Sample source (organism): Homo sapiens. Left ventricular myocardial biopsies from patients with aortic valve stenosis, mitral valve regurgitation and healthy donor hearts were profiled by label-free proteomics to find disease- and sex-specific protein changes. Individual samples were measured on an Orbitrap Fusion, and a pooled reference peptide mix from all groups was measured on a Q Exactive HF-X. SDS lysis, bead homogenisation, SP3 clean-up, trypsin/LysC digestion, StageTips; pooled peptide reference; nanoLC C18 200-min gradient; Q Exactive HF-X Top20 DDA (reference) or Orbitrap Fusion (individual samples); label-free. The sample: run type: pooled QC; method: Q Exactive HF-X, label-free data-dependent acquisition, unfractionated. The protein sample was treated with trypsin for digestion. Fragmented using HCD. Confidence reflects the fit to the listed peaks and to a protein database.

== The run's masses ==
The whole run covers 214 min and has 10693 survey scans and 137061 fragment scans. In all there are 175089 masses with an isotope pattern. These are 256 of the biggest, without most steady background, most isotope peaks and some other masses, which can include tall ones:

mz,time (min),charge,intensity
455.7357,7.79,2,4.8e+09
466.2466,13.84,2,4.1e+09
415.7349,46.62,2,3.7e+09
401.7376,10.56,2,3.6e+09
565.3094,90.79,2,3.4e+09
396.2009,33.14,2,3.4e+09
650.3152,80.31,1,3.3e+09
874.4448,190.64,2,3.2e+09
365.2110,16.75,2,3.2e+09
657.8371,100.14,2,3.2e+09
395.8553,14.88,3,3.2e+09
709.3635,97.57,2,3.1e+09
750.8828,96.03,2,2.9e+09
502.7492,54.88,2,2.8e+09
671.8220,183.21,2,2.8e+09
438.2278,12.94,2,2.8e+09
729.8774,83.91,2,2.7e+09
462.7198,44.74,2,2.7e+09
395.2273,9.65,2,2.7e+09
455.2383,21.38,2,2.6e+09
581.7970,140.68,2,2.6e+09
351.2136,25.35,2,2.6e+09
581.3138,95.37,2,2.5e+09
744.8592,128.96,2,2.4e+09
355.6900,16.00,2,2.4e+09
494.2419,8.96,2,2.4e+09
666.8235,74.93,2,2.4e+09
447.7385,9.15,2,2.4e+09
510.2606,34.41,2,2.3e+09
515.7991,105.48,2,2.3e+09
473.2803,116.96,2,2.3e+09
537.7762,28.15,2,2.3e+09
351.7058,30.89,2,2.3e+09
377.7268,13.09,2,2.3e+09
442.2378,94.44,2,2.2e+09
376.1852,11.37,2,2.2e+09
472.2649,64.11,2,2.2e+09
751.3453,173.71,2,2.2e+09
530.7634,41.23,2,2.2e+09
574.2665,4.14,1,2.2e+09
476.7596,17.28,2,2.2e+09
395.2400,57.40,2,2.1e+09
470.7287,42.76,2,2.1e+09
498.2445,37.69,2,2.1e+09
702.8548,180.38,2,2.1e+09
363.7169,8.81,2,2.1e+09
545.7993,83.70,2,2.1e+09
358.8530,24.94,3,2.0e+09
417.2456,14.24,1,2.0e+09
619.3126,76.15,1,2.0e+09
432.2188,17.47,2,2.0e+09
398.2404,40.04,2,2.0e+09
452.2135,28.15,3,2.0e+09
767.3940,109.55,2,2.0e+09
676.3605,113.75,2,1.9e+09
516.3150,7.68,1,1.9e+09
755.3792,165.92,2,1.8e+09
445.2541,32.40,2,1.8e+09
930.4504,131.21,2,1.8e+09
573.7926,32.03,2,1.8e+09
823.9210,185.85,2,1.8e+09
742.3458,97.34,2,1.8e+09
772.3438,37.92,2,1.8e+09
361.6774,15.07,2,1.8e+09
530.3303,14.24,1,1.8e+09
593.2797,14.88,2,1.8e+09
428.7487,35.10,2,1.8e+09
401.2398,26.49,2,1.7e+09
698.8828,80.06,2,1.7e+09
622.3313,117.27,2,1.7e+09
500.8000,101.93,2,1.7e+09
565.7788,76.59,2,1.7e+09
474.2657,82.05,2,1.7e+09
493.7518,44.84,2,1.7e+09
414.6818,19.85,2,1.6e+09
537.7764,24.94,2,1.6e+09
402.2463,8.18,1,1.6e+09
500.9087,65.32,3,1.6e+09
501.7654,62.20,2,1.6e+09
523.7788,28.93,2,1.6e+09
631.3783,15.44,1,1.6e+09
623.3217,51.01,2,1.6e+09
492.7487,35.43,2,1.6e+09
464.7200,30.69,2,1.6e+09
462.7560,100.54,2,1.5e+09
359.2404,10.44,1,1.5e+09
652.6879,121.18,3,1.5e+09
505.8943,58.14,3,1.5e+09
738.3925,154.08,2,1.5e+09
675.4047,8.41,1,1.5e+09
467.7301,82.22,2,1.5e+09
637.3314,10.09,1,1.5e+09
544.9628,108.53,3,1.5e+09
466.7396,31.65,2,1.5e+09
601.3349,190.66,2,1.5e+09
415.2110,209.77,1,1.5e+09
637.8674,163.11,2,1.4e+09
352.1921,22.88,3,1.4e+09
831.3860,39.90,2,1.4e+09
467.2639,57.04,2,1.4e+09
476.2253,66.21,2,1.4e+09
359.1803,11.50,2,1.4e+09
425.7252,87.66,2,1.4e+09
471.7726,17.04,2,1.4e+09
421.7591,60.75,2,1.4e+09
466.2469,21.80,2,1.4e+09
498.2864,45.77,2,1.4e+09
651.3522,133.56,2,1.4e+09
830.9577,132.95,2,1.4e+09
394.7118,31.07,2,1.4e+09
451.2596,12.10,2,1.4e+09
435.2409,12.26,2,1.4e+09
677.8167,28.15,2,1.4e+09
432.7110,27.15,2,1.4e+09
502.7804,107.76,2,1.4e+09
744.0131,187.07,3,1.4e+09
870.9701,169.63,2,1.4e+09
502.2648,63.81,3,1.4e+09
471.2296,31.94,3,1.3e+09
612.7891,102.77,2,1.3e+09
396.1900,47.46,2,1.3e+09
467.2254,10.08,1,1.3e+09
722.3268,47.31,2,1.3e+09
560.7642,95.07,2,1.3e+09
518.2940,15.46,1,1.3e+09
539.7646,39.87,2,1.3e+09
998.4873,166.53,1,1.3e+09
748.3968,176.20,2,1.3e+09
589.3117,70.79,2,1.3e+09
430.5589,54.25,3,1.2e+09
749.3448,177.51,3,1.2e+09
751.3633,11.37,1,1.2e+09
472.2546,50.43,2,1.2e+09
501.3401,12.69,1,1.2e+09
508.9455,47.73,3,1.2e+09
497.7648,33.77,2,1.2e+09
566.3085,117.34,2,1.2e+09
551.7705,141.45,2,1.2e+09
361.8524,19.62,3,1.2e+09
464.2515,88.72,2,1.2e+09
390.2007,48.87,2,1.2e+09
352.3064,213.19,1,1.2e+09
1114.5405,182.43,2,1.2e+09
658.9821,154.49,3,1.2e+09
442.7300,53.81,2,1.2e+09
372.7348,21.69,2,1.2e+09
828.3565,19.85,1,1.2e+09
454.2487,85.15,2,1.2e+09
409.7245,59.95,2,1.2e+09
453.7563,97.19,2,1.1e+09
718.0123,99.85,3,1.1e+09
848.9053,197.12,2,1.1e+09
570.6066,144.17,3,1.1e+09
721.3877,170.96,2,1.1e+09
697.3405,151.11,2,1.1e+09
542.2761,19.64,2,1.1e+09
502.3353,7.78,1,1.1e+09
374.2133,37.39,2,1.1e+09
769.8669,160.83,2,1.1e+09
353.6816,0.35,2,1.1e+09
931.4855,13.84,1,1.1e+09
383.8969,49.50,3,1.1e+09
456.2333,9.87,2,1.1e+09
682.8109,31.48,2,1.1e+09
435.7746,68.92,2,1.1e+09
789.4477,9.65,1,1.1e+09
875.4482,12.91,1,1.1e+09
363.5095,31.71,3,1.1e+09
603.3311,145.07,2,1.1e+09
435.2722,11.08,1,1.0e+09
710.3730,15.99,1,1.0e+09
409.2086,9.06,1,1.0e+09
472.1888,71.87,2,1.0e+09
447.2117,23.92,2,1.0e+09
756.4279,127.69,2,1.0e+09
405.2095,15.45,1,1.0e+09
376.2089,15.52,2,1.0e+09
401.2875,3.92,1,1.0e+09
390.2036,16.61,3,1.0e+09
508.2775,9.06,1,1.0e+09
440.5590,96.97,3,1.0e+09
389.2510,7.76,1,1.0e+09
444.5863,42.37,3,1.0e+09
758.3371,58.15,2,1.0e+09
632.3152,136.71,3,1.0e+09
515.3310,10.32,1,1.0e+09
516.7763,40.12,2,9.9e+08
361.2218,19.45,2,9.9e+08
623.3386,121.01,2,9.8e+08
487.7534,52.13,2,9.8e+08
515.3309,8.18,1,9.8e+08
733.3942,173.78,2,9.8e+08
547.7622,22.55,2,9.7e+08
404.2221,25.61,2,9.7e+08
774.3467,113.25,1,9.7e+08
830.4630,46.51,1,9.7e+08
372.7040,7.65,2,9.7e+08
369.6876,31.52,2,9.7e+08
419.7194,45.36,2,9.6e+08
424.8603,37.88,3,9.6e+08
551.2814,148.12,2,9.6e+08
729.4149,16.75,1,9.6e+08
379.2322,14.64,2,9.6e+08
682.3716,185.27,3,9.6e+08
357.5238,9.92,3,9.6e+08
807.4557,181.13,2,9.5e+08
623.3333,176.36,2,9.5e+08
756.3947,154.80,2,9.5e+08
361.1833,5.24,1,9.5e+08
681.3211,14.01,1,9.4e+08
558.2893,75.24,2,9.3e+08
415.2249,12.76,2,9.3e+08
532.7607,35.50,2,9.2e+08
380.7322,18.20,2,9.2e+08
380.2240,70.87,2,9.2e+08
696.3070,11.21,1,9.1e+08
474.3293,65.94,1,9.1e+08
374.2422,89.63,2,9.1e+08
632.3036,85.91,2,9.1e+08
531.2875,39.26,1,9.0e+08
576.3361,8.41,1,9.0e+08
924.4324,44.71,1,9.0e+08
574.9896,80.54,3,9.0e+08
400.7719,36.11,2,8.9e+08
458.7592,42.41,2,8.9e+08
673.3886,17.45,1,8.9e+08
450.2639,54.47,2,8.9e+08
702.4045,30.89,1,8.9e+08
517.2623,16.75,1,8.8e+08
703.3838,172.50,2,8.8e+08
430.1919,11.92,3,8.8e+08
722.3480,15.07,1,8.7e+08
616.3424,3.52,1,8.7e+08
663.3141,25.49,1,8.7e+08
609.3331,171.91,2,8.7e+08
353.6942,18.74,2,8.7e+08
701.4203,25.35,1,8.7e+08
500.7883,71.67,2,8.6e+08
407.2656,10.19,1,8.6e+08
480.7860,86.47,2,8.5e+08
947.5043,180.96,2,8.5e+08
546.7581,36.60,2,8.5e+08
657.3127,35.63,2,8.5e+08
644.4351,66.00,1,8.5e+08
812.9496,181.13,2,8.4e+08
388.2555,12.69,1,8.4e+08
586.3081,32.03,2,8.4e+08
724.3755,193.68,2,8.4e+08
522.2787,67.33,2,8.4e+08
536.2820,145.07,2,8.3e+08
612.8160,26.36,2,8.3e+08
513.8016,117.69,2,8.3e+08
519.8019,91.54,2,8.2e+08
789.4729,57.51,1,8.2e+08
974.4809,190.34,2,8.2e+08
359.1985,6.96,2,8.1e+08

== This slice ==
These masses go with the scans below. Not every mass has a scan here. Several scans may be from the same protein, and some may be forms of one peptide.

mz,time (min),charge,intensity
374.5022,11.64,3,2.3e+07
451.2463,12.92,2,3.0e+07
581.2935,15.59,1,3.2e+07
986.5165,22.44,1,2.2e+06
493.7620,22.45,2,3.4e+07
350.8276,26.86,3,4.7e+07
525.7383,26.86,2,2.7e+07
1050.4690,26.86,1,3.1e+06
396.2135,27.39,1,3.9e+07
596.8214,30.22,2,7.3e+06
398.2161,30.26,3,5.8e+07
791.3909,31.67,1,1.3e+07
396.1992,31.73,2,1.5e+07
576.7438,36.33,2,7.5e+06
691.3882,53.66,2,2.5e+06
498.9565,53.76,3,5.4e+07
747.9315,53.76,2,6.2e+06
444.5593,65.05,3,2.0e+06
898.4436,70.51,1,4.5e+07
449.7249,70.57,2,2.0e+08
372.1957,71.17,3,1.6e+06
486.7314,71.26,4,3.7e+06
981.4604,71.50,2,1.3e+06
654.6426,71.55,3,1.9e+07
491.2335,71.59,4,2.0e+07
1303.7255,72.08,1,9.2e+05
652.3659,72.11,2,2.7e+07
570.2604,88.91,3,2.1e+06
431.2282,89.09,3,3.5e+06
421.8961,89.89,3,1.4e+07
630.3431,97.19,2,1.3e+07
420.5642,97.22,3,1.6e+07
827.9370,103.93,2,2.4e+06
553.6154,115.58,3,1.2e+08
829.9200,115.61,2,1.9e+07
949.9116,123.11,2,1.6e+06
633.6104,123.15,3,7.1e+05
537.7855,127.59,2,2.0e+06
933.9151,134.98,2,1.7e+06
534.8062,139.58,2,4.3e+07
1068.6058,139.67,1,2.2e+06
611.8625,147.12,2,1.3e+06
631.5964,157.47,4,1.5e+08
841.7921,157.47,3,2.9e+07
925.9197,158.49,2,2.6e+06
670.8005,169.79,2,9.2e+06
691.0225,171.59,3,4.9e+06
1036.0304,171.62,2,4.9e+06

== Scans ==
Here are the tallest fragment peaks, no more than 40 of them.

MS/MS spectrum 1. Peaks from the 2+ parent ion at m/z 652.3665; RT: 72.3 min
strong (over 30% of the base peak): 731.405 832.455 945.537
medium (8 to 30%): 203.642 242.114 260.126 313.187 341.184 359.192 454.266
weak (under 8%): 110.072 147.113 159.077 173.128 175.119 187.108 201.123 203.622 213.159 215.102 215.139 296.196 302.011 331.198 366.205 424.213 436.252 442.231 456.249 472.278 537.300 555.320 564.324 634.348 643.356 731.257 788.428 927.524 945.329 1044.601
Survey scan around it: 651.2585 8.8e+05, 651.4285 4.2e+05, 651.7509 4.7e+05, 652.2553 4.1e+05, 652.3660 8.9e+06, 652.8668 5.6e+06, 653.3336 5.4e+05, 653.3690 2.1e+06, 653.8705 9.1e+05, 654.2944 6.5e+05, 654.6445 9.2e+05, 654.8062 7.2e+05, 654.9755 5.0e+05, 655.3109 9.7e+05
Putative IDs: {"SATVLTPGTTVTR": 0.99}
Protein: Titin (TTN, Q8WZ42)
Fragment ions: 175.119 y1 +R | 634.348 y6 | 731.405 y7 +P | 366.205 y7(2+) | 832.455 y8 +T | 945.537 y9 +L | 1044.601 y10 +V | 159.077 b2 +SA | 260.126 b3 +T | 359.192 b4 +V | 472.278 b5 +L | 927.524 y9-H2O | 564.324 y11-H2O(2+) | 242.114 b3-H2O | 341.184 b4-H2O | 454.266 b5-H2O | 555.320 b6-H2O | 331.198 a4 | 643.356 p-H2O(2+) | 173.128 internal TV-CO | 201.123 internal TV | 213.159 internal VL | 215.139 internal LT

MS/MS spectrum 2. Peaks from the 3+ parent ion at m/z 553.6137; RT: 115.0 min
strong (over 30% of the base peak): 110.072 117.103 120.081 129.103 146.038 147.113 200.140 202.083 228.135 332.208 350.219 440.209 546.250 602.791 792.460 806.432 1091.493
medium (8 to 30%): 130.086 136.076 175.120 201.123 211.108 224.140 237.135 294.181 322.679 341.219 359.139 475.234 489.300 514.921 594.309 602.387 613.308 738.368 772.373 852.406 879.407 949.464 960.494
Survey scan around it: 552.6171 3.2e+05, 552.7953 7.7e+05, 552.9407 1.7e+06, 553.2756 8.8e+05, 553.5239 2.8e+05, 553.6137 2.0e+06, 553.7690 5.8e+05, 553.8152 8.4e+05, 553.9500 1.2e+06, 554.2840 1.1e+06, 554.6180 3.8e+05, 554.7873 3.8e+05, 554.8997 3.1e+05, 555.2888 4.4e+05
Putative IDs: {"VQNLLPDHEYQFR": 0.99}
Protein: Titin (TTN, Q8WZ42)
Fragment ions: 175.120 y1 +R | 613.308 y4 +YQF | 879.407 y6 +HE | 440.209 y6(2+) | 1091.493 y8 +PD | 546.250 y8(2+) | 602.791 y9(2+) +L | 228.135 b2 +VQ | 211.108 b2-NH3 | 200.140 a2 | 341.219 internal NLL | 110.072 imm. H | 120.081 imm. F | 136.076 imm. Y

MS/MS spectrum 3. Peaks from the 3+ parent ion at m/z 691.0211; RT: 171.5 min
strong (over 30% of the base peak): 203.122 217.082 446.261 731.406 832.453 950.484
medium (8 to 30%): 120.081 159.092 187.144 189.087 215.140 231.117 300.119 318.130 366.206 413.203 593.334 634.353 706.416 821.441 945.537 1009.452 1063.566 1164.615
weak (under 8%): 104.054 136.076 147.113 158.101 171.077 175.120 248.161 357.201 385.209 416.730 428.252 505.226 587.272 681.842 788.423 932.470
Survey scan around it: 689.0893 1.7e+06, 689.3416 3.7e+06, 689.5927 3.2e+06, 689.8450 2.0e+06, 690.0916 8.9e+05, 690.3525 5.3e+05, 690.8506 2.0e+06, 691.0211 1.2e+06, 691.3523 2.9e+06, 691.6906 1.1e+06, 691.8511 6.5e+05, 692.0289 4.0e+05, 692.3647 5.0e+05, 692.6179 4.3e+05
Against scan 1, the neutral mass is about 767.32 Da heavier. Shared peaks include scan 1's y1, y6, y7, y7(2+), y8 and y9.
Putative IDs: {"MVWSTYSATVLTPGTTVTR": 0.90}
Protein: Titin (TTN, Q8WZ42)
Fragment ions: 175.120 y1 +R | 634.353 y6 | 731.406 y7 +P | 366.206 y7(2+) | 832.453 y8 +T | 416.730 y8(2+) | 945.537 y9 +L | 231.117 b2 +MV | 357.201 y7-H2O(2+) | 1009.452 b9-H2O | 203.122 a2 | 171.077 internal ST-H2O | 187.144 internal LT-CO | 189.087 internal ST | 215.140 internal LT | 104.054 imm. M | 136.076 imm. Y | 159.092 imm. W
Looks chimeric with: TDTLEDLFPTTK, 2+, precursor 690.85. Ions: 147.113 y1 | 217.082 b2 | 248.161 y2 | 318.130 b3 | 446.261 y4 | 593.334 y5 | 706.416 y6 | 821.441 y7 | 950.484 y8 | 1063.566 y9 | 1164.615 y10

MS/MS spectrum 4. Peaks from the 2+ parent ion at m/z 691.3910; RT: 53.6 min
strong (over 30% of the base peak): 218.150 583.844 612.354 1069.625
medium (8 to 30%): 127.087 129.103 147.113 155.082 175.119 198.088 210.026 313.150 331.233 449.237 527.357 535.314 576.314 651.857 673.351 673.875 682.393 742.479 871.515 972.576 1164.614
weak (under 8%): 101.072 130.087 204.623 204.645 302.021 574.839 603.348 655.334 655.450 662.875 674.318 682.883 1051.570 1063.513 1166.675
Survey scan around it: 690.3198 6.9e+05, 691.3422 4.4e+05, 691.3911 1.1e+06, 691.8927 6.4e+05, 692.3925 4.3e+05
Putative IDs: {"GTGPPTESKPVIAK": 0.99}
Protein: Titin (TTN, Q8WZ42)
Fragment ions: 147.113 y1 +K | 218.150 y2 +A | 331.233 y3 +I | 527.357 y5 +PV | 655.450 y6 +K | 742.479 y7 +S | 871.515 y8 +E | 972.576 y9 +T | 1069.625 y10 +P | 535.314 y10(2+) | 1166.675 y11 +P | 583.844 y11(2+) | 612.354 y12(2+) +G | 662.875 y13(2+) +T | 313.150 b4 | 1164.614 b12 | 129.103 y1-H2O | 130.087 y1-NH3 | 574.839 y11-H2O(2+) | 603.348 y12-H2O(2+) | 198.088 b3-H2O | 682.393 p-H2O(2+) | 682.883 p-NH3(2+) | 127.087 internal GP-CO | 155.082 internal GP

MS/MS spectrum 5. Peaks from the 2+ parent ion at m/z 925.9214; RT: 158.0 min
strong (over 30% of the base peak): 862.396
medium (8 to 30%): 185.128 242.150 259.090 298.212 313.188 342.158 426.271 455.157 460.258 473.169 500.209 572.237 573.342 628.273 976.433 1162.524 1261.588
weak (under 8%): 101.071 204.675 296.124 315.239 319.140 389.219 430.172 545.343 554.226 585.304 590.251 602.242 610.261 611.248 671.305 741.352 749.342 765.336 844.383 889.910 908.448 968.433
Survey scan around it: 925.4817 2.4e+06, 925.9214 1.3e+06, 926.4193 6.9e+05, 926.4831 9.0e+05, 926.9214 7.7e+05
Putative IDs: {"EEMTVVWNPPEYDGGK": 0.90}
Protein: Titin (TTN, Q8WZ42)
Fragment ions: 765.336 y7 | 862.396 y8 +P | 976.433 y9 +N | 1162.524 y10 +W | 1261.588 y11 +V | 259.090 b2 +EE | 590.251 b5 +MTV | 844.383 y8-H2O | 473.169 b4-H2O | 572.237 b5-H2O | 671.305 b6-H2O

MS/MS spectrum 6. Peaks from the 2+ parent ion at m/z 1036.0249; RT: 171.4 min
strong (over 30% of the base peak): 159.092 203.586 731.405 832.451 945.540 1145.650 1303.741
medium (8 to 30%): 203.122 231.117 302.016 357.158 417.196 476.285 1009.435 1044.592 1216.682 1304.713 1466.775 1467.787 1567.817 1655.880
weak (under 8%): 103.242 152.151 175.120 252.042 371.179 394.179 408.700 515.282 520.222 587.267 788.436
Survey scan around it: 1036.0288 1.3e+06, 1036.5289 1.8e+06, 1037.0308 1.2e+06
The same neutral mass as scan 3, at another charge and at about the same time. The peaks in common include that scan's b2, y1, y7, y8 and y9.
Putative IDs: {"MVWSTYSATVLTPGTTVTR": 0.90}
Protein: Titin (TTN, Q8WZ42)
Fragment ions: 175.120 y1 +R | 476.285 y4 +TVT | 731.405 y7 +PGT | 832.451 y8 +T | 945.540 y9 +L | 1044.592 y10 +V | 1145.650 y11 +T | 1216.682 y12 +A | 1303.741 y13 +S | 1466.775 y14 +Y | 1567.817 y15 +T | 231.117 b2 +MV | 417.196 b3 +W | 587.267 b5-H2O | 1009.435 b9-H2O | 203.122 a2 | 159.092 imm. W | 1467.787 y14 iso1

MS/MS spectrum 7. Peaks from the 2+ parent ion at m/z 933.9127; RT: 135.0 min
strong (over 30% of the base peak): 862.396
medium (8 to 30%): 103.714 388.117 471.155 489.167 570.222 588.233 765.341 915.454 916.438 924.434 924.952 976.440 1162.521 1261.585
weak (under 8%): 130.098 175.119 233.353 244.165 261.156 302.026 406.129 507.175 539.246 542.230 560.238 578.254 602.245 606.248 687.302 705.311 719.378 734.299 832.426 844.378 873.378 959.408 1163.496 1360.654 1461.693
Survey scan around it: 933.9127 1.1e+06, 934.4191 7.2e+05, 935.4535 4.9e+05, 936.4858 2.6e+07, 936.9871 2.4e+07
Relative to scan 5, this peptide measures about 15.98 Da heavier. The peaks in common include scan 5's y7, y8, y9, y10 and y11. Moved by the same mass: scan 5's b5 to 606.248.
Putative IDs: {"EEM(ox)TVVWNPPEYDGGK": 0.99}
Protein: Titin (TTN, Q8WZ42)
Fragment ions: 261.156 y3 +GGK | 539.246 y5 +YD | 765.341 y7 +PE | 862.396 y8 +P | 976.440 y9 +N | 1162.521 y10 +W | 1261.585 y11 +V | 1360.654 y12 +V | 1461.693 y13 +T | 406.129 b3 +EEM(ox) | 507.175 b4 +T | 606.248 b5 +V | 705.311 b6 +V | 844.378 y8-H2O | 959.408 y9-NH3 | 388.117 b3-H2O | 489.167 b4-H2O | 588.233 b5-H2O | 687.302 b6-H2O | 873.378 b7-H2O | 602.245 internal PPEYD

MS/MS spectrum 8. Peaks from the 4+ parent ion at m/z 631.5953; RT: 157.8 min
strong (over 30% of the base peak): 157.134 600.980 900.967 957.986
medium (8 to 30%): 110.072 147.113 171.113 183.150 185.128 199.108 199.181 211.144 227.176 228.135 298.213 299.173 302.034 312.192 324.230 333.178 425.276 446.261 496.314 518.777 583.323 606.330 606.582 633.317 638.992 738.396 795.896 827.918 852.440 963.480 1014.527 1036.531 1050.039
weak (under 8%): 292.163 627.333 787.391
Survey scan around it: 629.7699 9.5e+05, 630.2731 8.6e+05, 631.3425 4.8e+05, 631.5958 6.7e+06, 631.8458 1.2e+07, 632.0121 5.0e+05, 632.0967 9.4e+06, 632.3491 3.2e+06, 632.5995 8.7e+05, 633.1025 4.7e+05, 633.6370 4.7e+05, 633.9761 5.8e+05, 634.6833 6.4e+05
Putative IDs: {"TPILAINPIDRPGEPENLHIADK": 0.99}
Protein: Titin (TTN, Q8WZ42)
Fragment ions: 147.113 y1 +K | 333.178 y3 +AD | 446.261 y4 +I | 583.323 y5 +H | 292.163 y5(2+) | 1036.531 y9 | 518.777 y9(2+) | 795.896 y14(2+) | 852.440 y15(2+) +I | 900.967 y16(2+) +P | 600.980 y16(3+) | 957.986 y17(2+) +N | 638.992 y17(3+) | 1014.527 y18(2+) +I | 1050.039 y19(2+) +A | 606.330 y22(4+) +PIL | 199.108 b2 +TP | 312.192 b3 +I | 425.276 b4 +L | 496.314 b5 +A | 787.391 y14-NH3(2+) | 171.113 a2 | 627.333 p-NH3(4+) | 157.134 internal LA-CO | 183.150 internal PI-CO | 185.128 internal LA | 199.181 internal IL-CO | 211.144 internal PI | 227.176 internal IL | 228.135 internal IN | 298.213 internal ILA | 299.173 internal AIN | 324.230 internal PIL | 110.072 imm. H | 606.582 y22(4+) iso1

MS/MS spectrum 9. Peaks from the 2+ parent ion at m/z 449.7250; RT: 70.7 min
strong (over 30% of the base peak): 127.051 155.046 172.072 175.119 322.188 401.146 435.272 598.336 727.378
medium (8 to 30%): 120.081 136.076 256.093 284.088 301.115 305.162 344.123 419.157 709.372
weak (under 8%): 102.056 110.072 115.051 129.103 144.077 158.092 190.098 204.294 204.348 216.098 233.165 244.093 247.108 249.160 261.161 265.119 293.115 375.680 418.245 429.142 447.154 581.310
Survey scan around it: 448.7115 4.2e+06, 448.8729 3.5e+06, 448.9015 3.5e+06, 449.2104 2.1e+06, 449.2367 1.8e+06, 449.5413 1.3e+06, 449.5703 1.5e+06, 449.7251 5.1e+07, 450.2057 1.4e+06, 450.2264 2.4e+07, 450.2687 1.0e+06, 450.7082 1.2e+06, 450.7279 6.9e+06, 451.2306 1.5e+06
Putative IDs: {"GNEYIFR": 0.98}
Protein: Titin (TTN, Q8WZ42)
Fragment ions: 175.119 y1 +R | 322.188 y2 +F | 435.272 y3 +I | 598.336 y4 +Y | 727.378 y5 +E | 172.072 b2 +GN | 301.115 b3 +E | 158.092 y1-NH3 | 305.162 y2-NH3 | 418.245 y3-NH3 | 581.310 y4-NH3 | 709.372 y5-H2O | 155.046 b2-NH3 | 284.088 b3-NH3 | 447.154 b4-NH3 | 144.077 a2 | 216.098 internal NE-CO | 233.165 internal IF-CO | 244.093 internal NE | 261.161 internal IF | 265.119 internal EY-CO | 293.115 internal EY | 102.056 imm. E | 120.081 imm. F | 136.076 imm. Y

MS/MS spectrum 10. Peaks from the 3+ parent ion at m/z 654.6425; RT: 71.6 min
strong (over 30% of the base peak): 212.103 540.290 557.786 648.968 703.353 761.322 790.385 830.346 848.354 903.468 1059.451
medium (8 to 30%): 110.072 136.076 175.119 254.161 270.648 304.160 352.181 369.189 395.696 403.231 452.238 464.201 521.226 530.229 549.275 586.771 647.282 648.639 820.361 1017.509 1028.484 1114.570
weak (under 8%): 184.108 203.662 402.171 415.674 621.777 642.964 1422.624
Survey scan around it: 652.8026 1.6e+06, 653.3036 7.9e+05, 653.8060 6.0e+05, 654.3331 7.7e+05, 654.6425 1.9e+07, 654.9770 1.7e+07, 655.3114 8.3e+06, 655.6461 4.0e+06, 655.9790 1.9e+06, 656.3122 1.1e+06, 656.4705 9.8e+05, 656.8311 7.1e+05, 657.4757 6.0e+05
Putative IDs: {"RPDYDGGSPNLSYHVER": 0.99}
Protein: Titin (TTN, Q8WZ42)
Fragment ions: 175.119 y1 +R | 304.160 y2 +E | 403.231 y3 +V | 540.290 y4 +H | 270.648 y4(2+) | 703.353 y5 +Y | 352.181 y5(2+) | 790.385 y6 +S | 395.696 y6(2+) | 903.468 y7 +L | 452.238 y7(2+) | 1017.509 y8 +N | 1114.570 y9 +P | 557.786 y9(2+) | 254.161 b2 +RP | 369.189 b3 +D | 647.282 b5 +YD | 761.322 b7 +GG | 848.354 b8 +S | 1059.451 b10 +PN | 530.229 b10(2+) | 586.771 b11(2+) +L | 1422.624 b13 +SY | 549.275 y9-NH3(2+) | 830.346 b8-H2O | 415.674 b8-H2O(2+) | 464.201 b9-H2O(2+) | 521.226 b10-H2O(2+) | 621.777 b12-NH3(2+) | 820.361 a8 | 648.639 p-H2O(3+) | 648.968 p-NH3(3+) | 184.108 internal PN-CO | 212.103 internal PN | 110.072 imm. H | 136.076 imm. Y

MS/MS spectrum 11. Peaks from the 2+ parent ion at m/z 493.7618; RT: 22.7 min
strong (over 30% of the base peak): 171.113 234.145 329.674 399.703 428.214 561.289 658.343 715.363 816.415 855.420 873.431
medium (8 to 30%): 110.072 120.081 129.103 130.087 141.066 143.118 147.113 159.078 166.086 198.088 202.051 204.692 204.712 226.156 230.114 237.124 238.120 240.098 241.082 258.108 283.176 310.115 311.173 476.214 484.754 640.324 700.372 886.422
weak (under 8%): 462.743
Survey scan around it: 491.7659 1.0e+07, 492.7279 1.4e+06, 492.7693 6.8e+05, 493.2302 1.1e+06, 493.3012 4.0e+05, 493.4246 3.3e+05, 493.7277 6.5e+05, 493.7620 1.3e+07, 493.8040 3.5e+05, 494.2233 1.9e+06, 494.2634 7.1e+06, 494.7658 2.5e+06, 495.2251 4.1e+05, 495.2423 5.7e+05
Putative IDs: {"IGTGPPTESK": 0.99}
Protein: Titin (TTN, Q8WZ42)
Fragment ions: 147.113 y1 +K | 234.145 y2 +S | 561.289 y5 +PTE | 658.343 y6 +P | 329.674 y6(2+) | 715.363 y7 +G | 816.415 y8 +T | 873.431 y9 +G | 171.113 b2 +IG | 129.103 y1-H2O | 130.087 y1-NH3 | 640.324 y6-H2O | 399.703 y8-H2O(2+) | 855.420 y9-H2O | 428.214 y9-H2O(2+) | 311.173 b4-H2O | 143.118 a2 | 484.754 p-H2O(2+) | 141.066 internal GT-H2O | 159.078 internal GT

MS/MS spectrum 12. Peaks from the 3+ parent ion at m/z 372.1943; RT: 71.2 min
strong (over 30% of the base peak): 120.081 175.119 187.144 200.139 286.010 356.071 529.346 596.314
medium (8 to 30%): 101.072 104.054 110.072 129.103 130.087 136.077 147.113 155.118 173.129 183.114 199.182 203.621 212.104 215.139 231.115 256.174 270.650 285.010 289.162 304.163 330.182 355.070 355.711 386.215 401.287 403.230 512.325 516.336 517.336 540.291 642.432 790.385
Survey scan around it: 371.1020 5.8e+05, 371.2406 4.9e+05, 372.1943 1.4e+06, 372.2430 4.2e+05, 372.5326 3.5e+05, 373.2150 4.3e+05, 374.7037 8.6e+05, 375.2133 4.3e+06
Compared with scan 10, the neutral mass is about 847.34 Da lighter. Recurring here: scan 10's y1, y2, y3, y4, y4(2+) and y6. Moved by the same mass: that scan's b10 to 212.104 (b2 here).
Putative IDs: {"PNLSYHVER": 0.99}
Protein: Titin (TTN, Q8WZ42)
Fragment ions: 175.119 y1 +R | 304.163 y2 +E | 403.230 y3 +V | 540.291 y4 +H | 270.650 y4(2+) | 790.385 y6 +SY | 212.104 b2 +PN | 110.072 imm. H | 136.077 imm. Y

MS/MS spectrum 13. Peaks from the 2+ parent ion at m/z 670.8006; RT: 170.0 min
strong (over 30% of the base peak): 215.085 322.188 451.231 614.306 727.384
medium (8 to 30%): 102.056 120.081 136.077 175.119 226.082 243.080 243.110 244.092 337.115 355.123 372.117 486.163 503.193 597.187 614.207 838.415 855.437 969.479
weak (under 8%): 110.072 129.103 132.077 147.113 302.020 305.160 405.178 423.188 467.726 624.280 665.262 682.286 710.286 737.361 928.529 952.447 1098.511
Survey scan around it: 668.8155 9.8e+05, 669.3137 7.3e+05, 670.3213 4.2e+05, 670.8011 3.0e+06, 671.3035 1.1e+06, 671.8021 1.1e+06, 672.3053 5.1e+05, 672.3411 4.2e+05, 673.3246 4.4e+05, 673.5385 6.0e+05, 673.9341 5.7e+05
Putative IDs: {"C(pyrocam)VENQIYEFR": 0.75, "something unlisted": 0.25}
Protein: Titin (TTN, Q8WZ42), if the peptide is right
Fragment ions: 175.119 y1 +R | 322.188 y2 +F | 451.231 y3 +E | 727.384 y5 +IY | 855.437 y6 +Q | 969.479 y7 +N | 243.080 b2 +C(pyrocam)V | 486.163 b4 +EN | 305.160 y2-NH3 | 838.415 y6-NH3 | 952.447 y7-NH3 | 710.286 b6-NH3 | 215.085 a2 | 226.082 internal EN-H2O | 243.110 internal NQ | 244.092 internal EN | 102.056 imm. E | 120.081 imm. F | 136.077 imm. Y

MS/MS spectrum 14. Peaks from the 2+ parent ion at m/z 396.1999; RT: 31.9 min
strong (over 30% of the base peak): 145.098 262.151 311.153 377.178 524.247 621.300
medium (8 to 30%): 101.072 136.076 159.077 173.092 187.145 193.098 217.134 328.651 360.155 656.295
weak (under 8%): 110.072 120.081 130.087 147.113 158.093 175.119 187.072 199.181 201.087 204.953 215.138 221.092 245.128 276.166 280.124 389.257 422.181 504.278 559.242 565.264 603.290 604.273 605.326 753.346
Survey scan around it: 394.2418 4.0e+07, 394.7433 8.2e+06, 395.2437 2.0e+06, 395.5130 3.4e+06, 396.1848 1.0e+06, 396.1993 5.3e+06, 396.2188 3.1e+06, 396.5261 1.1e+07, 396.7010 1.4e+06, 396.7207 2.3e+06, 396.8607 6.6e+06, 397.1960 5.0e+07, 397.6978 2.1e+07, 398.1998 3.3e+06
Putative IDs: {"DATDLTR": 0.90}
Protein: Titin (TTN, Q8WZ42)
Fragment ions: 175.119 y1 +R | 276.166 y2 +T | 504.278 y4 +DL | 605.326 y5 +T | 187.072 b2 +DA | 158.093 y1-NH3 | 159.077 a2
Looks chimeric with: GYTLPPHC(cam)SR, 3+, precursor 396.53. Ions: 221.092 b2 | 262.151 y2 | 422.181 y3 | 559.242 y4 | 656.295 y5 | 753.346 y6

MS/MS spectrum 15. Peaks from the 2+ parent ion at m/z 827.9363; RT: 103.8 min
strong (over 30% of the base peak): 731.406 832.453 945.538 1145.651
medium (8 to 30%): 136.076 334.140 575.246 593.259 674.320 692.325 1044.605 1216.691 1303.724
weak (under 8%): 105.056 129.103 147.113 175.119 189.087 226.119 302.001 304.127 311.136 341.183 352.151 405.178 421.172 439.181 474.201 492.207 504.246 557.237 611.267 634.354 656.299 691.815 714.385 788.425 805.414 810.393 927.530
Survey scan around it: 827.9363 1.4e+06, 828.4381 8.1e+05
Against scan 1, the neutral mass is about 351.14 Da heavier. Shared peaks include scan 1's y1, y6, y7, y8, y9 and y10. Shifted by that mass: that scan's b3 to 611.267 (b6 here).
Putative IDs: {"STYSATVLTPGTTVTR": 0.99}
Protein: Titin (TTN, Q8WZ42)
Fragment ions: 175.119 y1 +R | 634.354 y6 | 731.406 y7 +P | 832.453 y8 +T | 945.538 y9 +L | 1044.605 y10 +V | 1145.651 y11 +T | 1216.691 y12 +A | 1303.724 y13 +S | 189.087 b2 +ST | 352.151 b3 +Y | 439.181 b4 +S | 611.267 b6 +AT | 714.385 y7-NH3 | 927.530 y9-H2O | 334.140 b3-H2O | 421.172 b4-H2O | 492.207 b5-H2O | 593.259 b6-H2O | 692.325 b7-H2O | 805.414 b8-H2O | 136.076 imm. Y

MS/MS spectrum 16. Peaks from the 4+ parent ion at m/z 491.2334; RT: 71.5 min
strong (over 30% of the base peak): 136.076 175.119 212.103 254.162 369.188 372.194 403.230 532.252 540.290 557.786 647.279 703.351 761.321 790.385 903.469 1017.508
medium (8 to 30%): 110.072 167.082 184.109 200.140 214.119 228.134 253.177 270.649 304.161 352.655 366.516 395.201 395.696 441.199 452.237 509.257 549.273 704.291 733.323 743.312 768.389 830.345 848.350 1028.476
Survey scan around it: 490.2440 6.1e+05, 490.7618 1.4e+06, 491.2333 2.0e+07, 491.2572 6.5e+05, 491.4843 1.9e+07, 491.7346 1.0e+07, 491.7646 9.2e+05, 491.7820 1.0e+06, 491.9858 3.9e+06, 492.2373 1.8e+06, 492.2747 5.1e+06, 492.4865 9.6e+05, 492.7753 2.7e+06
The same neutral mass as scan 10, in a different charge state and at about the same time. Shared peaks include that scan's y4(2+), y5, y6, y6(2+), y7, y7(2+), y8 and y9(2+).
Putative IDs: {"RPDYDGGSPNLSYHVER": 0.99}
Protein: Titin (TTN, Q8WZ42)
Fragment ions: 175.119 y1 +R | 304.161 y2 +E | 403.230 y3 +V | 540.290 y4 +H | 270.649 y4(2+) | 703.351 y5 +Y | 790.385 y6 +S | 395.696 y6(2+) | 903.469 y7 +L | 452.237 y7(2+) | 1017.508 y8 +N | 509.257 y8(2+) | 557.786 y9(2+) +P | 372.194 y9(3+) | 254.162 b2 +RP | 369.188 b3 +D | 532.252 b4 +Y | 647.279 b5 +D | 352.655 b6(2+) +G | 761.321 b7 +G | 848.350 b8 +S | 549.273 y9-NH3(2+) | 743.312 b7-H2O | 830.345 b8-H2O | 733.323 a7 | 184.109 internal PN-CO | 200.140 internal NL-CO | 212.103 internal PN | 228.134 internal NL | 110.072 imm. H | 136.076 imm. Y

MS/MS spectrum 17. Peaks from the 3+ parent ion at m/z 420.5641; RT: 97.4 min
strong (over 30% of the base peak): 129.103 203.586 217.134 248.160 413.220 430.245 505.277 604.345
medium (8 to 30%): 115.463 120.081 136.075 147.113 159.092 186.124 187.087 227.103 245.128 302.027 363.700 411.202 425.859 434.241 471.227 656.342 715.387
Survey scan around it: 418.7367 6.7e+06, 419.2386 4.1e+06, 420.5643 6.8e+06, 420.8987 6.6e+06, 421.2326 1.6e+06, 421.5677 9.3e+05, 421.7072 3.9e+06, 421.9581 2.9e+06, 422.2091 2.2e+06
Putative IDs: {"GKPFPEVAWTK": 0.99}
Protein: Titin (TTN, Q8WZ42)
Fragment ions: 147.113 y1 +K | 248.160 y2 +T | 434.241 y3 +W | 505.277 y4 +A | 604.345 y5 +V | 186.124 b2 +GK | 430.245 b4 +PF | 656.342 b6 +PE | 129.103 y1-H2O | 413.220 b4-NH3 | 217.134 internal PF-CO | 227.103 internal PE | 245.128 internal PF | 471.227 internal PFPE | 120.081 imm. F | 159.092 imm. W

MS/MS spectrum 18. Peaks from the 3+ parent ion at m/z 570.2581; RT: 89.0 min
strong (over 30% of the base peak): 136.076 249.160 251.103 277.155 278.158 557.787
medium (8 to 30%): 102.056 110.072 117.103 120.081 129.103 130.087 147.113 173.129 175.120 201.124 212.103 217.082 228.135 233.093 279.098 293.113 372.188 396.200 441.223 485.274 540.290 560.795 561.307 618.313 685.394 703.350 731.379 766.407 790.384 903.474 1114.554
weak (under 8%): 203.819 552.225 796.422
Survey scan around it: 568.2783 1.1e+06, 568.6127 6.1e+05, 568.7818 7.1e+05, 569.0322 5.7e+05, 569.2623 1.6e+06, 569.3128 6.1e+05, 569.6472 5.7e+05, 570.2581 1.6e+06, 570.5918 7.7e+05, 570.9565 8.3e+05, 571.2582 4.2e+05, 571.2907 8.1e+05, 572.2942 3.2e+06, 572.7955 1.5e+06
Relative to scan 16, the neutral mass is about 253.15 Da lighter. The peaks in common include scan 16's y1, y4, y5, y6, y7 and y9(2+). Shifted by that mass: scan 16's b4 to 279.098 (b2 here).
Putative IDs: {"DYDGGSPNLSYHVER": 0.98}
Protein: Titin (TTN, Q8WZ42)
Fragment ions: 175.120 y1 +R | 540.290 y4 +HVE | 703.350 y5 +Y | 790.384 y6 +S | 903.474 y7 +L | 1114.554 y9 +PN | 557.787 y9(2+) | 279.098 b2 +DY | 251.103 a2 | 173.129 internal LS-CO | 201.124 internal LS | 212.103 internal PN | 228.135 internal NL | 102.056 imm. E | 110.072 imm. H | 136.076 imm. Y

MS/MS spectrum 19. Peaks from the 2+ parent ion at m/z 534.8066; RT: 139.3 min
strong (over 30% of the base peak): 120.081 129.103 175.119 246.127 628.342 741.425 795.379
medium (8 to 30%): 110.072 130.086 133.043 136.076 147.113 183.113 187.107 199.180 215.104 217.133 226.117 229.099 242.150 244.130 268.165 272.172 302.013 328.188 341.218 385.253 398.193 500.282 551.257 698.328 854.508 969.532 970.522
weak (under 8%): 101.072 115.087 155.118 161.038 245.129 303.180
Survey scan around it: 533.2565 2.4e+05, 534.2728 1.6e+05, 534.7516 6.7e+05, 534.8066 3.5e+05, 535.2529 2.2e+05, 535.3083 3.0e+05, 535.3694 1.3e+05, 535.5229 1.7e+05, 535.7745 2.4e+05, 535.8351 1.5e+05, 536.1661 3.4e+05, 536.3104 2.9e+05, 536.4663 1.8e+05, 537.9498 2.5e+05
Putative IDs: {"VDLIQDLPR": 0.99}
Protein: Titin (TTN, Q8WZ42)
Fragment ions: 175.119 y1 +R | 272.172 y2 +P | 385.253 y3 +L | 500.282 y4 +D | 628.342 y5 +Q | 741.425 y6 +I | 854.508 y7 +L | 969.532 y8 +D | 215.104 b2 +VD | 328.188 b3 +L | 187.107 a2 | 101.072 imm. Q

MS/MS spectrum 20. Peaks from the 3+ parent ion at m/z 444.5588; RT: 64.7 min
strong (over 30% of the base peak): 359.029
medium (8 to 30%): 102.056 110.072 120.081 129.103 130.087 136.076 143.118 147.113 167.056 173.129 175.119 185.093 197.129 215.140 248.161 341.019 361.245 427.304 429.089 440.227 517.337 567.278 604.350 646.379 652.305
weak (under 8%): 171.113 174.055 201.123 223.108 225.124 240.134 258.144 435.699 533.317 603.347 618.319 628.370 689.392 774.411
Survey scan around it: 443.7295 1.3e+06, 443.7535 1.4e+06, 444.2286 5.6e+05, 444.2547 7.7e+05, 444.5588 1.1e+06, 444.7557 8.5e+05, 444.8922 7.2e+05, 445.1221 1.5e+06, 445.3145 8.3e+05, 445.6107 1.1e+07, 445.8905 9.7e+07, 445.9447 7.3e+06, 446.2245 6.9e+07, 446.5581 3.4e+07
Putative IDs: {"GRPEPDITW(diox)TK": 0.85, "something unlisted": 0.15}
Protein: Titin (TTN, Q8WZ42)
Fragment ions: 147.113 y1 +K | 248.161 y2 +T | 567.278 y4 +TW(diox) | 440.227 b4 | 652.305 b6 +PD | 129.103 y1-H2O | 130.087 y1-NH3 | 102.056 imm. E

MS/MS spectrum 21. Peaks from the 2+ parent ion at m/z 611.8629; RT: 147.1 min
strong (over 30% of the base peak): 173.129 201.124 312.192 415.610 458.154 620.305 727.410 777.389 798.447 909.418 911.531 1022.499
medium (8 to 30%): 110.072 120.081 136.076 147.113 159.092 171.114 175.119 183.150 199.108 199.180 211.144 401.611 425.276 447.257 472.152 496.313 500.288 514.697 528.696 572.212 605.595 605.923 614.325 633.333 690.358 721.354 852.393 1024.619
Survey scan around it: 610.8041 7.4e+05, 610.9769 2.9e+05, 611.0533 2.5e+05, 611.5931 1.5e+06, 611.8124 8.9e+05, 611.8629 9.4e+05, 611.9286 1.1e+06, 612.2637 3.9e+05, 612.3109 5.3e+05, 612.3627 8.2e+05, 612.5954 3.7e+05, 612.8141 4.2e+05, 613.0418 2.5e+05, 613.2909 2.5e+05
Relative to scan 8, this peptide measures about 1300.64 Da lighter. Shared peaks include scan 8's b2, b3, b4 and b5.
Putative IDs: {"TPILAINPIDR": 0.99}
Protein: Titin (TTN, Q8WZ42)
Fragment ions: 175.119 y1 +R | 500.288 y4 +PID | 614.325 y5 +N | 727.410 y6 +I | 798.447 y7 +A | 911.531 y8 +L | 1024.619 y9 +I | 199.108 b2 +TP | 312.192 b3 +I | 425.276 b4 +L | 496.313 b5 +A | 171.114 a2

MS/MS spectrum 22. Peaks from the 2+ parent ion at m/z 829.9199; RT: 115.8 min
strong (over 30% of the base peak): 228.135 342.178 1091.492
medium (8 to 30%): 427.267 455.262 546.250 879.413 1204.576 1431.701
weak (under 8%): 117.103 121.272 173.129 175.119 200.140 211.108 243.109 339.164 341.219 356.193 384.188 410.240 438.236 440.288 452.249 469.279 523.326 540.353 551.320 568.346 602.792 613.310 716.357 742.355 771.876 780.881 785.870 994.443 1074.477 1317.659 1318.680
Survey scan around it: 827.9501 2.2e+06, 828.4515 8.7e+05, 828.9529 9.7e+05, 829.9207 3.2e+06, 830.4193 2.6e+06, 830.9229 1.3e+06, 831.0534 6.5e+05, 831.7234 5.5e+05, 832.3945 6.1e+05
Same neutral mass as scan 2, in a different charge state. Recurring here: scan 2's b2, y1, y4, y6, y8, y8(2+) and y9(2+).
Putative IDs: {"VQNLLPDHEYQFR": 0.99}
Protein: Titin (TTN, Q8WZ42)
Fragment ions: 175.119 y1 +R | 613.310 y4 +YQF | 742.355 y5 +E | 879.413 y6 +H | 994.443 y7 +D | 1091.492 y8 +P | 546.250 y8(2+) | 1204.576 y9 +L | 602.792 y9(2+) | 1317.659 y10 +L | 1431.701 y11 +N | 716.357 y11(2+) | 228.135 b2 +VQ | 342.178 b3 +N | 455.262 b4 +L | 568.346 b5 +L | 771.876 y12-NH3(2+) | 211.108 b2-NH3 | 438.236 b4-NH3 | 551.320 b5-NH3 | 200.140 a2 | 427.267 a4 | 540.353 a5 | 243.109 internal QN | 341.219 internal NLL | 356.193 internal QNL | 469.279 internal QNLL

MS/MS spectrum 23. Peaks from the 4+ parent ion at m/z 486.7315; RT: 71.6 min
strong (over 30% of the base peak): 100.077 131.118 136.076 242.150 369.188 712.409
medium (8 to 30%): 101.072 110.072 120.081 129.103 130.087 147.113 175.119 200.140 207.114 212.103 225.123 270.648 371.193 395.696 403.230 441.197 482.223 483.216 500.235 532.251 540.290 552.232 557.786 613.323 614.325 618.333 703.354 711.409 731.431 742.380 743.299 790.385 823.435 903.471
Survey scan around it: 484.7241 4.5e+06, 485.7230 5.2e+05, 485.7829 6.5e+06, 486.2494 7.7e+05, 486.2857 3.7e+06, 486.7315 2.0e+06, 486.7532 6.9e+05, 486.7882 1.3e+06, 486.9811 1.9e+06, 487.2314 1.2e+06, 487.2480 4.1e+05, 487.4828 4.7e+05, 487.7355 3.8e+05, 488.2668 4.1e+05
Compared with scan 16, the neutral mass is about 18.01 Da lighter. The peaks in common include scan 16's y3, y4, y4(2+), y5, y6, y6(2+), y7 and y9(2+).
Putative IDs: {"RPDYD(-h2o)GGSPNLSYHVER": 0.75, "RPDYDGGS(-h2o)PNLSYHVER": 0.10, "something unlisted": 0.15}
Same sequence; the site is what is uncertain.
Protein: Titin (TTN, Q8WZ42)
Fragment ions (top candidate): 175.119 y1 +R | 403.230 y3 +VE | 540.290 y4 +H | 270.648 y4(2+) | 703.354 y5 +Y | 790.385 y6 +S | 395.696 y6(2+) | 903.471 y7 +L | 557.786 y9(2+) +PN | 369.188 b3 +RPD | 532.251 b4 +Y | 482.223 p-H2O(4+) | 110.072 imm. H | 136.076 imm. Y

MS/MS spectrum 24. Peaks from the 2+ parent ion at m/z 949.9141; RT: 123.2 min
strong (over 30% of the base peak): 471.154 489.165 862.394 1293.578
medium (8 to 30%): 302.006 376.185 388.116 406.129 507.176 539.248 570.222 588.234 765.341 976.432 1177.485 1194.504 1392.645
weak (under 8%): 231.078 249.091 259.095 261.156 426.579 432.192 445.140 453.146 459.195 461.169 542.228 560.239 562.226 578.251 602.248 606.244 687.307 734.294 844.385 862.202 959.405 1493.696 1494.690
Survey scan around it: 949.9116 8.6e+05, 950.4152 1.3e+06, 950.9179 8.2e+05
Relative to scan 7, the neutral mass is about 32.00 Da heavier. Recurring here: that scan's b3, b4, b5, y3, y5, y7, y8 and y9. Moved by the same mass: that scan's y10 to 1194.504, y11 to 1293.578, y12 to 1392.645, y13 to 1493.696.
Putative IDs: {"EEM(ox)TVVW(diox)NPPEYDGGK": 0.90}
Protein: Titin (TTN, Q8WZ42)
Fragment ions: 261.156 y3 +GGK | 376.185 y4 +D | 539.248 y5 +Y | 765.341 y7 +PE | 862.394 y8 +P | 976.432 y9 +N | 1194.504 y10 +W(diox) | 1293.578 y11 +V | 1392.645 y12 +V | 1493.696 y13 +T | 259.095 b2 +EE | 406.129 b3 +M(ox) | 507.176 b4 +T | 606.244 b5 +V | 844.385 y8-H2O | 959.405 y9-NH3 | 1177.485 y10-NH3 | 388.116 b3-H2O | 489.165 b4-H2O | 588.234 b5-H2O | 687.307 b6-H2O | 578.251 a5 | 231.078 internal M(ox)T-H2O | 249.091 internal M(ox)T | 602.248 internal PPEYD | 1494.690 y13 iso1

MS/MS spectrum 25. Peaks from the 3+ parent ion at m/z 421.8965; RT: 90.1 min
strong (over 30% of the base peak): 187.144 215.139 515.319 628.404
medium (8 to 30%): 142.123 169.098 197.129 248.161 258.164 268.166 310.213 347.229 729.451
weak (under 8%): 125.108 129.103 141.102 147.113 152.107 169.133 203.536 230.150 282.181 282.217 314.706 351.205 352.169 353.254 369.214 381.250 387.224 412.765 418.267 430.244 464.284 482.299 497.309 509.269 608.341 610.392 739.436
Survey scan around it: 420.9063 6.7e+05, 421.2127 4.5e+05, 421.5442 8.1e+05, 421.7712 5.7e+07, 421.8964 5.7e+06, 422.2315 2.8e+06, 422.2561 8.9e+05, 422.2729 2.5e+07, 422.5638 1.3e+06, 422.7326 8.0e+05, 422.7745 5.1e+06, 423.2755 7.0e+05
Putative IDs: {"GKPFPEVAW(kyn)TK": 0.40, "something unlisted": 0.60}
Protein: Titin (TTN, Q8WZ42), if the peptide is right
Fragment ions: 147.113 y1 +K | 248.161 y2 +T | 509.269 y4 +AW(kyn) | 608.341 y5 +V | 430.244 b4 | 129.103 y1-H2O | 230.150 y2-H2O | 169.098 b2-NH3

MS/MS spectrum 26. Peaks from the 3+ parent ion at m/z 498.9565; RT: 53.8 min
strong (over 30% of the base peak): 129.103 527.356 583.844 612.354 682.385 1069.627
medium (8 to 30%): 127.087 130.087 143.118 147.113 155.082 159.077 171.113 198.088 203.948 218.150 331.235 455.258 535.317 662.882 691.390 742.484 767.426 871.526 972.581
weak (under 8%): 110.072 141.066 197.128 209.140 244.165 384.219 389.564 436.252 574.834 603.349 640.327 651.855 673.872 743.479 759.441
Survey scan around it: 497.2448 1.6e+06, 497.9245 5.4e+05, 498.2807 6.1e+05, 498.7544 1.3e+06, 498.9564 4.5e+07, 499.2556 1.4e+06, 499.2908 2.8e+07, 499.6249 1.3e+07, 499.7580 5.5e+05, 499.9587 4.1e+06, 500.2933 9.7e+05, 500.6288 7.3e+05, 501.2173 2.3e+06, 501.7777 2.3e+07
Compared with scan 4, this peptide measures about 113.08 Da heavier. Shared peaks include that scan's y7, y8, y9, y10, y10(2+), y11(2+), y12(2+) and y13(2+).
Putative IDs: {"IGTGPPTESKPVIAK": 0.99}
Protein: Titin (TTN, Q8WZ42)
Fragment ions: 147.113 y1 +K | 218.150 y2 +A | 331.235 y3 +I | 527.356 y5 +PV | 742.484 y7 +SK | 871.526 y8 +E | 972.581 y9 +T | 1069.627 y10 +P | 535.317 y10(2+) | 583.844 y11(2+) +P | 612.354 y12(2+) +G | 662.882 y13(2+) +T | 691.390 y14(2+) +G | 171.113 b2 +IG | 129.103 y1-H2O | 130.087 y1-NH3 | 574.834 y11-H2O(2+) | 603.349 y12-H2O(2+) | 682.385 y14-H2O(2+) | 143.118 a2 | 244.165 a3 | 127.087 internal GP-CO | 141.066 internal GT-H2O | 155.082 internal GP | 159.077 internal GT | 197.128 internal PV | 640.327 internal PPTESK

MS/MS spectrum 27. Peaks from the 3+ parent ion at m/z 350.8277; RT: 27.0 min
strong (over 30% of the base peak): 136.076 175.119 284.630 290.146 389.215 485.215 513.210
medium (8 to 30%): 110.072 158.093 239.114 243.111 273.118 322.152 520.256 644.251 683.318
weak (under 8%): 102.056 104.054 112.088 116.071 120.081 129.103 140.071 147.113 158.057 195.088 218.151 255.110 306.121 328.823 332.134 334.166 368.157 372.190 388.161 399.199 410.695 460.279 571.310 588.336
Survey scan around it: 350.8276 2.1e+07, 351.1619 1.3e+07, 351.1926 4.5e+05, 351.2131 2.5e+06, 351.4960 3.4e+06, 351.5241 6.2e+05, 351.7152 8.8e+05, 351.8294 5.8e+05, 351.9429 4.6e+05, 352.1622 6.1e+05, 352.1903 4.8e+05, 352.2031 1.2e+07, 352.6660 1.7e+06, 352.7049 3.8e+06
Putative IDs: {"ETHYMVDR": 0.99}
Protein: Titin (TTN, Q8WZ42)
Fragment ions: 175.119 y1 +R | 290.146 y2 +D | 389.215 y3 +V | 520.256 y4 +M | 683.318 y5 +Y | 410.695 y6(2+) +H | 368.157 b3 +ETH | 158.093 y1-NH3 | 273.118 y2-NH3 | 372.190 y3-NH3 | 513.210 b4-H2O | 644.251 b5-H2O | 102.056 a1 | 239.114 internal TH | 104.054 imm. M | 110.072 imm. H | 112.088 imm. R-NH3 | 136.076 imm. Y

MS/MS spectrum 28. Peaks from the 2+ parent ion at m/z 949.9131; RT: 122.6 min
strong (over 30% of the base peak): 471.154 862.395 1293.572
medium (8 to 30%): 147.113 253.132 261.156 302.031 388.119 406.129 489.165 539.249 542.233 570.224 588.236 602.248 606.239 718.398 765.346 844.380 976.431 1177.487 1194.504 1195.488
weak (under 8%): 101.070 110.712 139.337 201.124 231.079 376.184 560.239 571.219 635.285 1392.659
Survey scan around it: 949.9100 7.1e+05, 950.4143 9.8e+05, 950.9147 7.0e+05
Same precursor as scan 24. Shared peaks include that scan's y4, y5, y7, y8, y9, y10, y11 and y12.
Putative IDs: {"EEM(ox)TVVW(diox)NPPEYDGGK": 0.90}
Protein: Titin (TTN, Q8WZ42)
Fragment ions: 147.113 y1 +K | 261.156 y3 +GG | 376.184 y4 +D | 539.249 y5 +Y | 765.346 y7 +PE | 862.395 y8 +P | 976.431 y9 +N | 1194.504 y10 +W(diox) | 1293.572 y11 +V | 1392.659 y12 +V | 406.129 b3 +EEM(ox) | 606.239 b5 +TV | 844.380 y8-H2O | 1177.487 y10-NH3 | 388.119 b3-H2O | 489.165 b4-H2O | 588.236 b5-H2O | 201.124 internal TV | 602.248 internal PPEYD

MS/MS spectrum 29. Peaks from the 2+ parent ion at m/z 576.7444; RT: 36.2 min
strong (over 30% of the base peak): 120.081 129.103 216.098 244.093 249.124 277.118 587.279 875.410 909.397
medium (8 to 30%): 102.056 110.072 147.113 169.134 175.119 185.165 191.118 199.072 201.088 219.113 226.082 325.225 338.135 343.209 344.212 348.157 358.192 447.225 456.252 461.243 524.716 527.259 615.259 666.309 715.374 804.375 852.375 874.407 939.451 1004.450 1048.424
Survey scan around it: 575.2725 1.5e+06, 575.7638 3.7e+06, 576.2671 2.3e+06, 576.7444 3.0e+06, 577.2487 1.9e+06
Putative IDs: {"NEGGESDW(diox)VK": 0.40, "something unlisted": 0.60}
Protein: Titin (TTN, Q8WZ42), if the peptide is right
Fragment ions: 147.113 y1 +K | 666.309 y5 | 852.375 y7 +GE | 909.397 y8 +G | 244.093 b2 +NE | 129.103 y1-H2O | 447.225 y3-NH3 | 226.082 b2-H2O | 216.098 a2 | 102.056 imm. E

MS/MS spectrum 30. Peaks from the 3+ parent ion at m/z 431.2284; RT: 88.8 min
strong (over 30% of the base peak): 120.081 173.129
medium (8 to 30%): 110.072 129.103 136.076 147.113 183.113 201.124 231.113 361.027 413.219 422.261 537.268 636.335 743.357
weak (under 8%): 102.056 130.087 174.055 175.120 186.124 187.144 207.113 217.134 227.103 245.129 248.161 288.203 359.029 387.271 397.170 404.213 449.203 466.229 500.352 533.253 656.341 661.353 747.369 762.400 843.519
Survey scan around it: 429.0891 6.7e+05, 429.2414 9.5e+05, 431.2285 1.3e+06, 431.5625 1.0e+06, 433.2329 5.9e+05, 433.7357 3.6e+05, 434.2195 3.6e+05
Relative to scan 17, this peptide measures about 31.99 Da heavier. The peaks in common include scan 17's b2, b6, y1 and y2. Shifted by that mass: scan 17's y3 to 466.229, y4 to 537.268, y5 to 636.335.
Putative IDs: {"GKPFPEVAW(diox)TK": 0.90}
Protein: Titin (TTN, Q8WZ42)
Fragment ions: 147.113 y1 +K | 248.161 y2 +T | 466.229 y3 +W(diox) | 537.268 y4 +A | 636.335 y5 +V | 186.124 b2 +GK | 656.341 b6 | 129.103 y1-H2O | 130.087 y1-NH3 | 449.203 y3-NH3 | 747.369 y6-H2O | 413.219 b4-NH3 | 207.113 b4-NH3(2+) | 102.056 imm. E | 120.081 imm. F

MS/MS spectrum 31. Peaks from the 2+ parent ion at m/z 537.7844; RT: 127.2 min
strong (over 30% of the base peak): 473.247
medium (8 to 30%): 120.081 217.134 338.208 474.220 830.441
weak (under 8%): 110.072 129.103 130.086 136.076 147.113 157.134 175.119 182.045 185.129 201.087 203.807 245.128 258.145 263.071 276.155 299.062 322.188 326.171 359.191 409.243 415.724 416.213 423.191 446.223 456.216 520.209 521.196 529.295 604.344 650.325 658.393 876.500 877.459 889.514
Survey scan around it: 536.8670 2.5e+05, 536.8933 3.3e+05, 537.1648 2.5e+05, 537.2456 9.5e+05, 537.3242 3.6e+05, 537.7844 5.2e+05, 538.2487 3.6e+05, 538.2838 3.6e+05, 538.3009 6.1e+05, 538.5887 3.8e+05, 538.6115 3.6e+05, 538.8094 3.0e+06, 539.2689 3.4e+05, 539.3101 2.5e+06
Putative IDs: {"PFPEVAWTK": 0.45, "something unlisted": 0.55}
Protein: Titin (TTN, Q8WZ42), if the peptide is right
Fragment ions: 147.113 y1 +K | 604.344 y5 | 830.441 y7 +PE | 415.724 y7(2+) | 245.128 b2 +PF | 129.103 y1-H2O | 130.086 y1-NH3 | 217.134 a2 | 120.081 imm. F

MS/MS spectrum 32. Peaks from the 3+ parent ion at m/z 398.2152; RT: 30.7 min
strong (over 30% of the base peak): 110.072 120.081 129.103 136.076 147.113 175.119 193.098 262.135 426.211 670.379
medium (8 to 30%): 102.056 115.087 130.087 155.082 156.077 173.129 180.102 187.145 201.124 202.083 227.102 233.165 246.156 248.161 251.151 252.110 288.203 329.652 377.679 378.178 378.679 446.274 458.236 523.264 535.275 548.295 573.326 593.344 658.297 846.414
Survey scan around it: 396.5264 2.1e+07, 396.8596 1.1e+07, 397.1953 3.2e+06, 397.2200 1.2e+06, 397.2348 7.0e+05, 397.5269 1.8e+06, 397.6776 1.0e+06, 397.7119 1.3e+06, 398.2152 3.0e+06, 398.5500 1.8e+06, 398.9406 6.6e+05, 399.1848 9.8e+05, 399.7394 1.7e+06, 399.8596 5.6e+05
Putative IDs: {"PGRPDPPEVTK": 0.99}
Protein: Titin (TTN, Q8WZ42)
Fragment ions: 147.113 y1 +K | 248.161 y2 +T | 573.326 y5 +PEV | 670.379 y6 +P | 548.295 y10(2+) | 155.082 b2 +PG | 523.264 b5 +RPD | 262.135 b5(2+) | 846.414 b8 +PPE | 129.103 y1-H2O | 130.087 y1-NH3 | 426.211 internal GRPD | 102.056 imm. E

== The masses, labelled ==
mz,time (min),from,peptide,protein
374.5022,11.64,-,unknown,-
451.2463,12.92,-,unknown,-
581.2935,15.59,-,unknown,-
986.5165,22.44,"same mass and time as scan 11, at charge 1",IGTGPPTESK,TTN
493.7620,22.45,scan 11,IGTGPPTESK,TTN
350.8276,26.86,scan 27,ETHYMVDR,TTN
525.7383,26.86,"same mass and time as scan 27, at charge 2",ETHYMVDR,TTN
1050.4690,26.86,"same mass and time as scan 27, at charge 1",ETHYMVDR,TTN
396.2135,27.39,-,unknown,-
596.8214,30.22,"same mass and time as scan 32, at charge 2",PGRPDPPEVTK,TTN
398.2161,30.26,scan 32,PGRPDPPEVTK,TTN
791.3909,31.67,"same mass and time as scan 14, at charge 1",DATDLTR,TTN
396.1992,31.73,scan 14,DATDLTR,TTN
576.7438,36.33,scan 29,NEGGESDW(diox)VK (only a guess),"TTN, if the peptide is right"
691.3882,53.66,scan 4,GTGPPTESKPVIAK,TTN
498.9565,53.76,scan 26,IGTGPPTESKPVIAK,TTN
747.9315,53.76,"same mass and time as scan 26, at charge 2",IGTGPPTESKPVIAK,TTN
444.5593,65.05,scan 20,GRPEPDITW(diox)TK,TTN
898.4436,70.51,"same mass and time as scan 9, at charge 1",GNEYIFR,TTN
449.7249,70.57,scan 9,GNEYIFR,TTN
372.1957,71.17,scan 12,PNLSYHVER,TTN
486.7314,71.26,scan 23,RPDYD(-h2o)GGSPNLSYHVER (site uncertain),TTN
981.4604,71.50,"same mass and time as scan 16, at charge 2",RPDYDGGSPNLSYHVER,TTN
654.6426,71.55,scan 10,RPDYDGGSPNLSYHVER,TTN
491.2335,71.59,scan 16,RPDYDGGSPNLSYHVER,TTN
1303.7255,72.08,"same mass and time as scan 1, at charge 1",SATVLTPGTTVTR,TTN
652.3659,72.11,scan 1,SATVLTPGTTVTR,TTN
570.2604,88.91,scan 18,DYDGGSPNLSYHVER,TTN
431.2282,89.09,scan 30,GKPFPEVAW(diox)TK,TTN
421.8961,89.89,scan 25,GKPFPEVAW(kyn)TK (only a guess),"TTN, if the peptide is right"
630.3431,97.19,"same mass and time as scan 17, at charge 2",GKPFPEVAWTK,TTN
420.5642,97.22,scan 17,GKPFPEVAWTK,TTN
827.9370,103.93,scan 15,STYSATVLTPGTTVTR,TTN
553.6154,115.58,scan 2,VQNLLPDHEYQFR,TTN
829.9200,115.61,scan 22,VQNLLPDHEYQFR,TTN
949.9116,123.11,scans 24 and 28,EEM(ox)TVVW(diox)NPPEYDGGK,TTN
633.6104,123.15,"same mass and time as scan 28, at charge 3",EEM(ox)TVVW(diox)NPPEYDGGK,TTN
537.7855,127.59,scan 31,PFPEVAWTK (only a guess),"TTN, if the peptide is right"
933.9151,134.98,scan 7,EEM(ox)TVVWNPPEYDGGK,TTN
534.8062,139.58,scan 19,VDLIQDLPR,TTN
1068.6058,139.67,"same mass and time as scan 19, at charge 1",VDLIQDLPR,TTN
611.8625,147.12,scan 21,TPILAINPIDR,TTN
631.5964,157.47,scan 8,TPILAINPIDRPGEPENLHIADK,TTN
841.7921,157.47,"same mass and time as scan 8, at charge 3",TPILAINPIDRPGEPENLHIADK,TTN
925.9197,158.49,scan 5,EEMTVVWNPPEYDGGK,TTN
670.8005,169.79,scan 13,C(pyrocam)VENQIYEFR (uncertain),"TTN, if the peptide is right"
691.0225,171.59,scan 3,MVWSTYSATVLTPGTTVTR,TTN
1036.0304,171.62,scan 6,MVWSTYSATVLTPGTTVTR,TTN

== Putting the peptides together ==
- Scans 1, 2, 3, 4, 5, 6, 7, 8, 9, 10, 11, 12, 14, 15, 16, 17, 18, 19, 20, 21, 22, 23, 24, 26, 27, 28, 30 and 32: 20 peptides of Titin (TTN, Q8WZ42). These scans cover residues 18861-18871, 18882-18890, 19017-19039, 19050-19066, 19084-19091, 19154-19164, 19167-19173, 19268-19286, 19290-19296, 19303-19317, 19323-19333, 19337-19352 and 19384-19396 of its 34350 residues. Scans 13, 25, 29 and 31 may belong here too.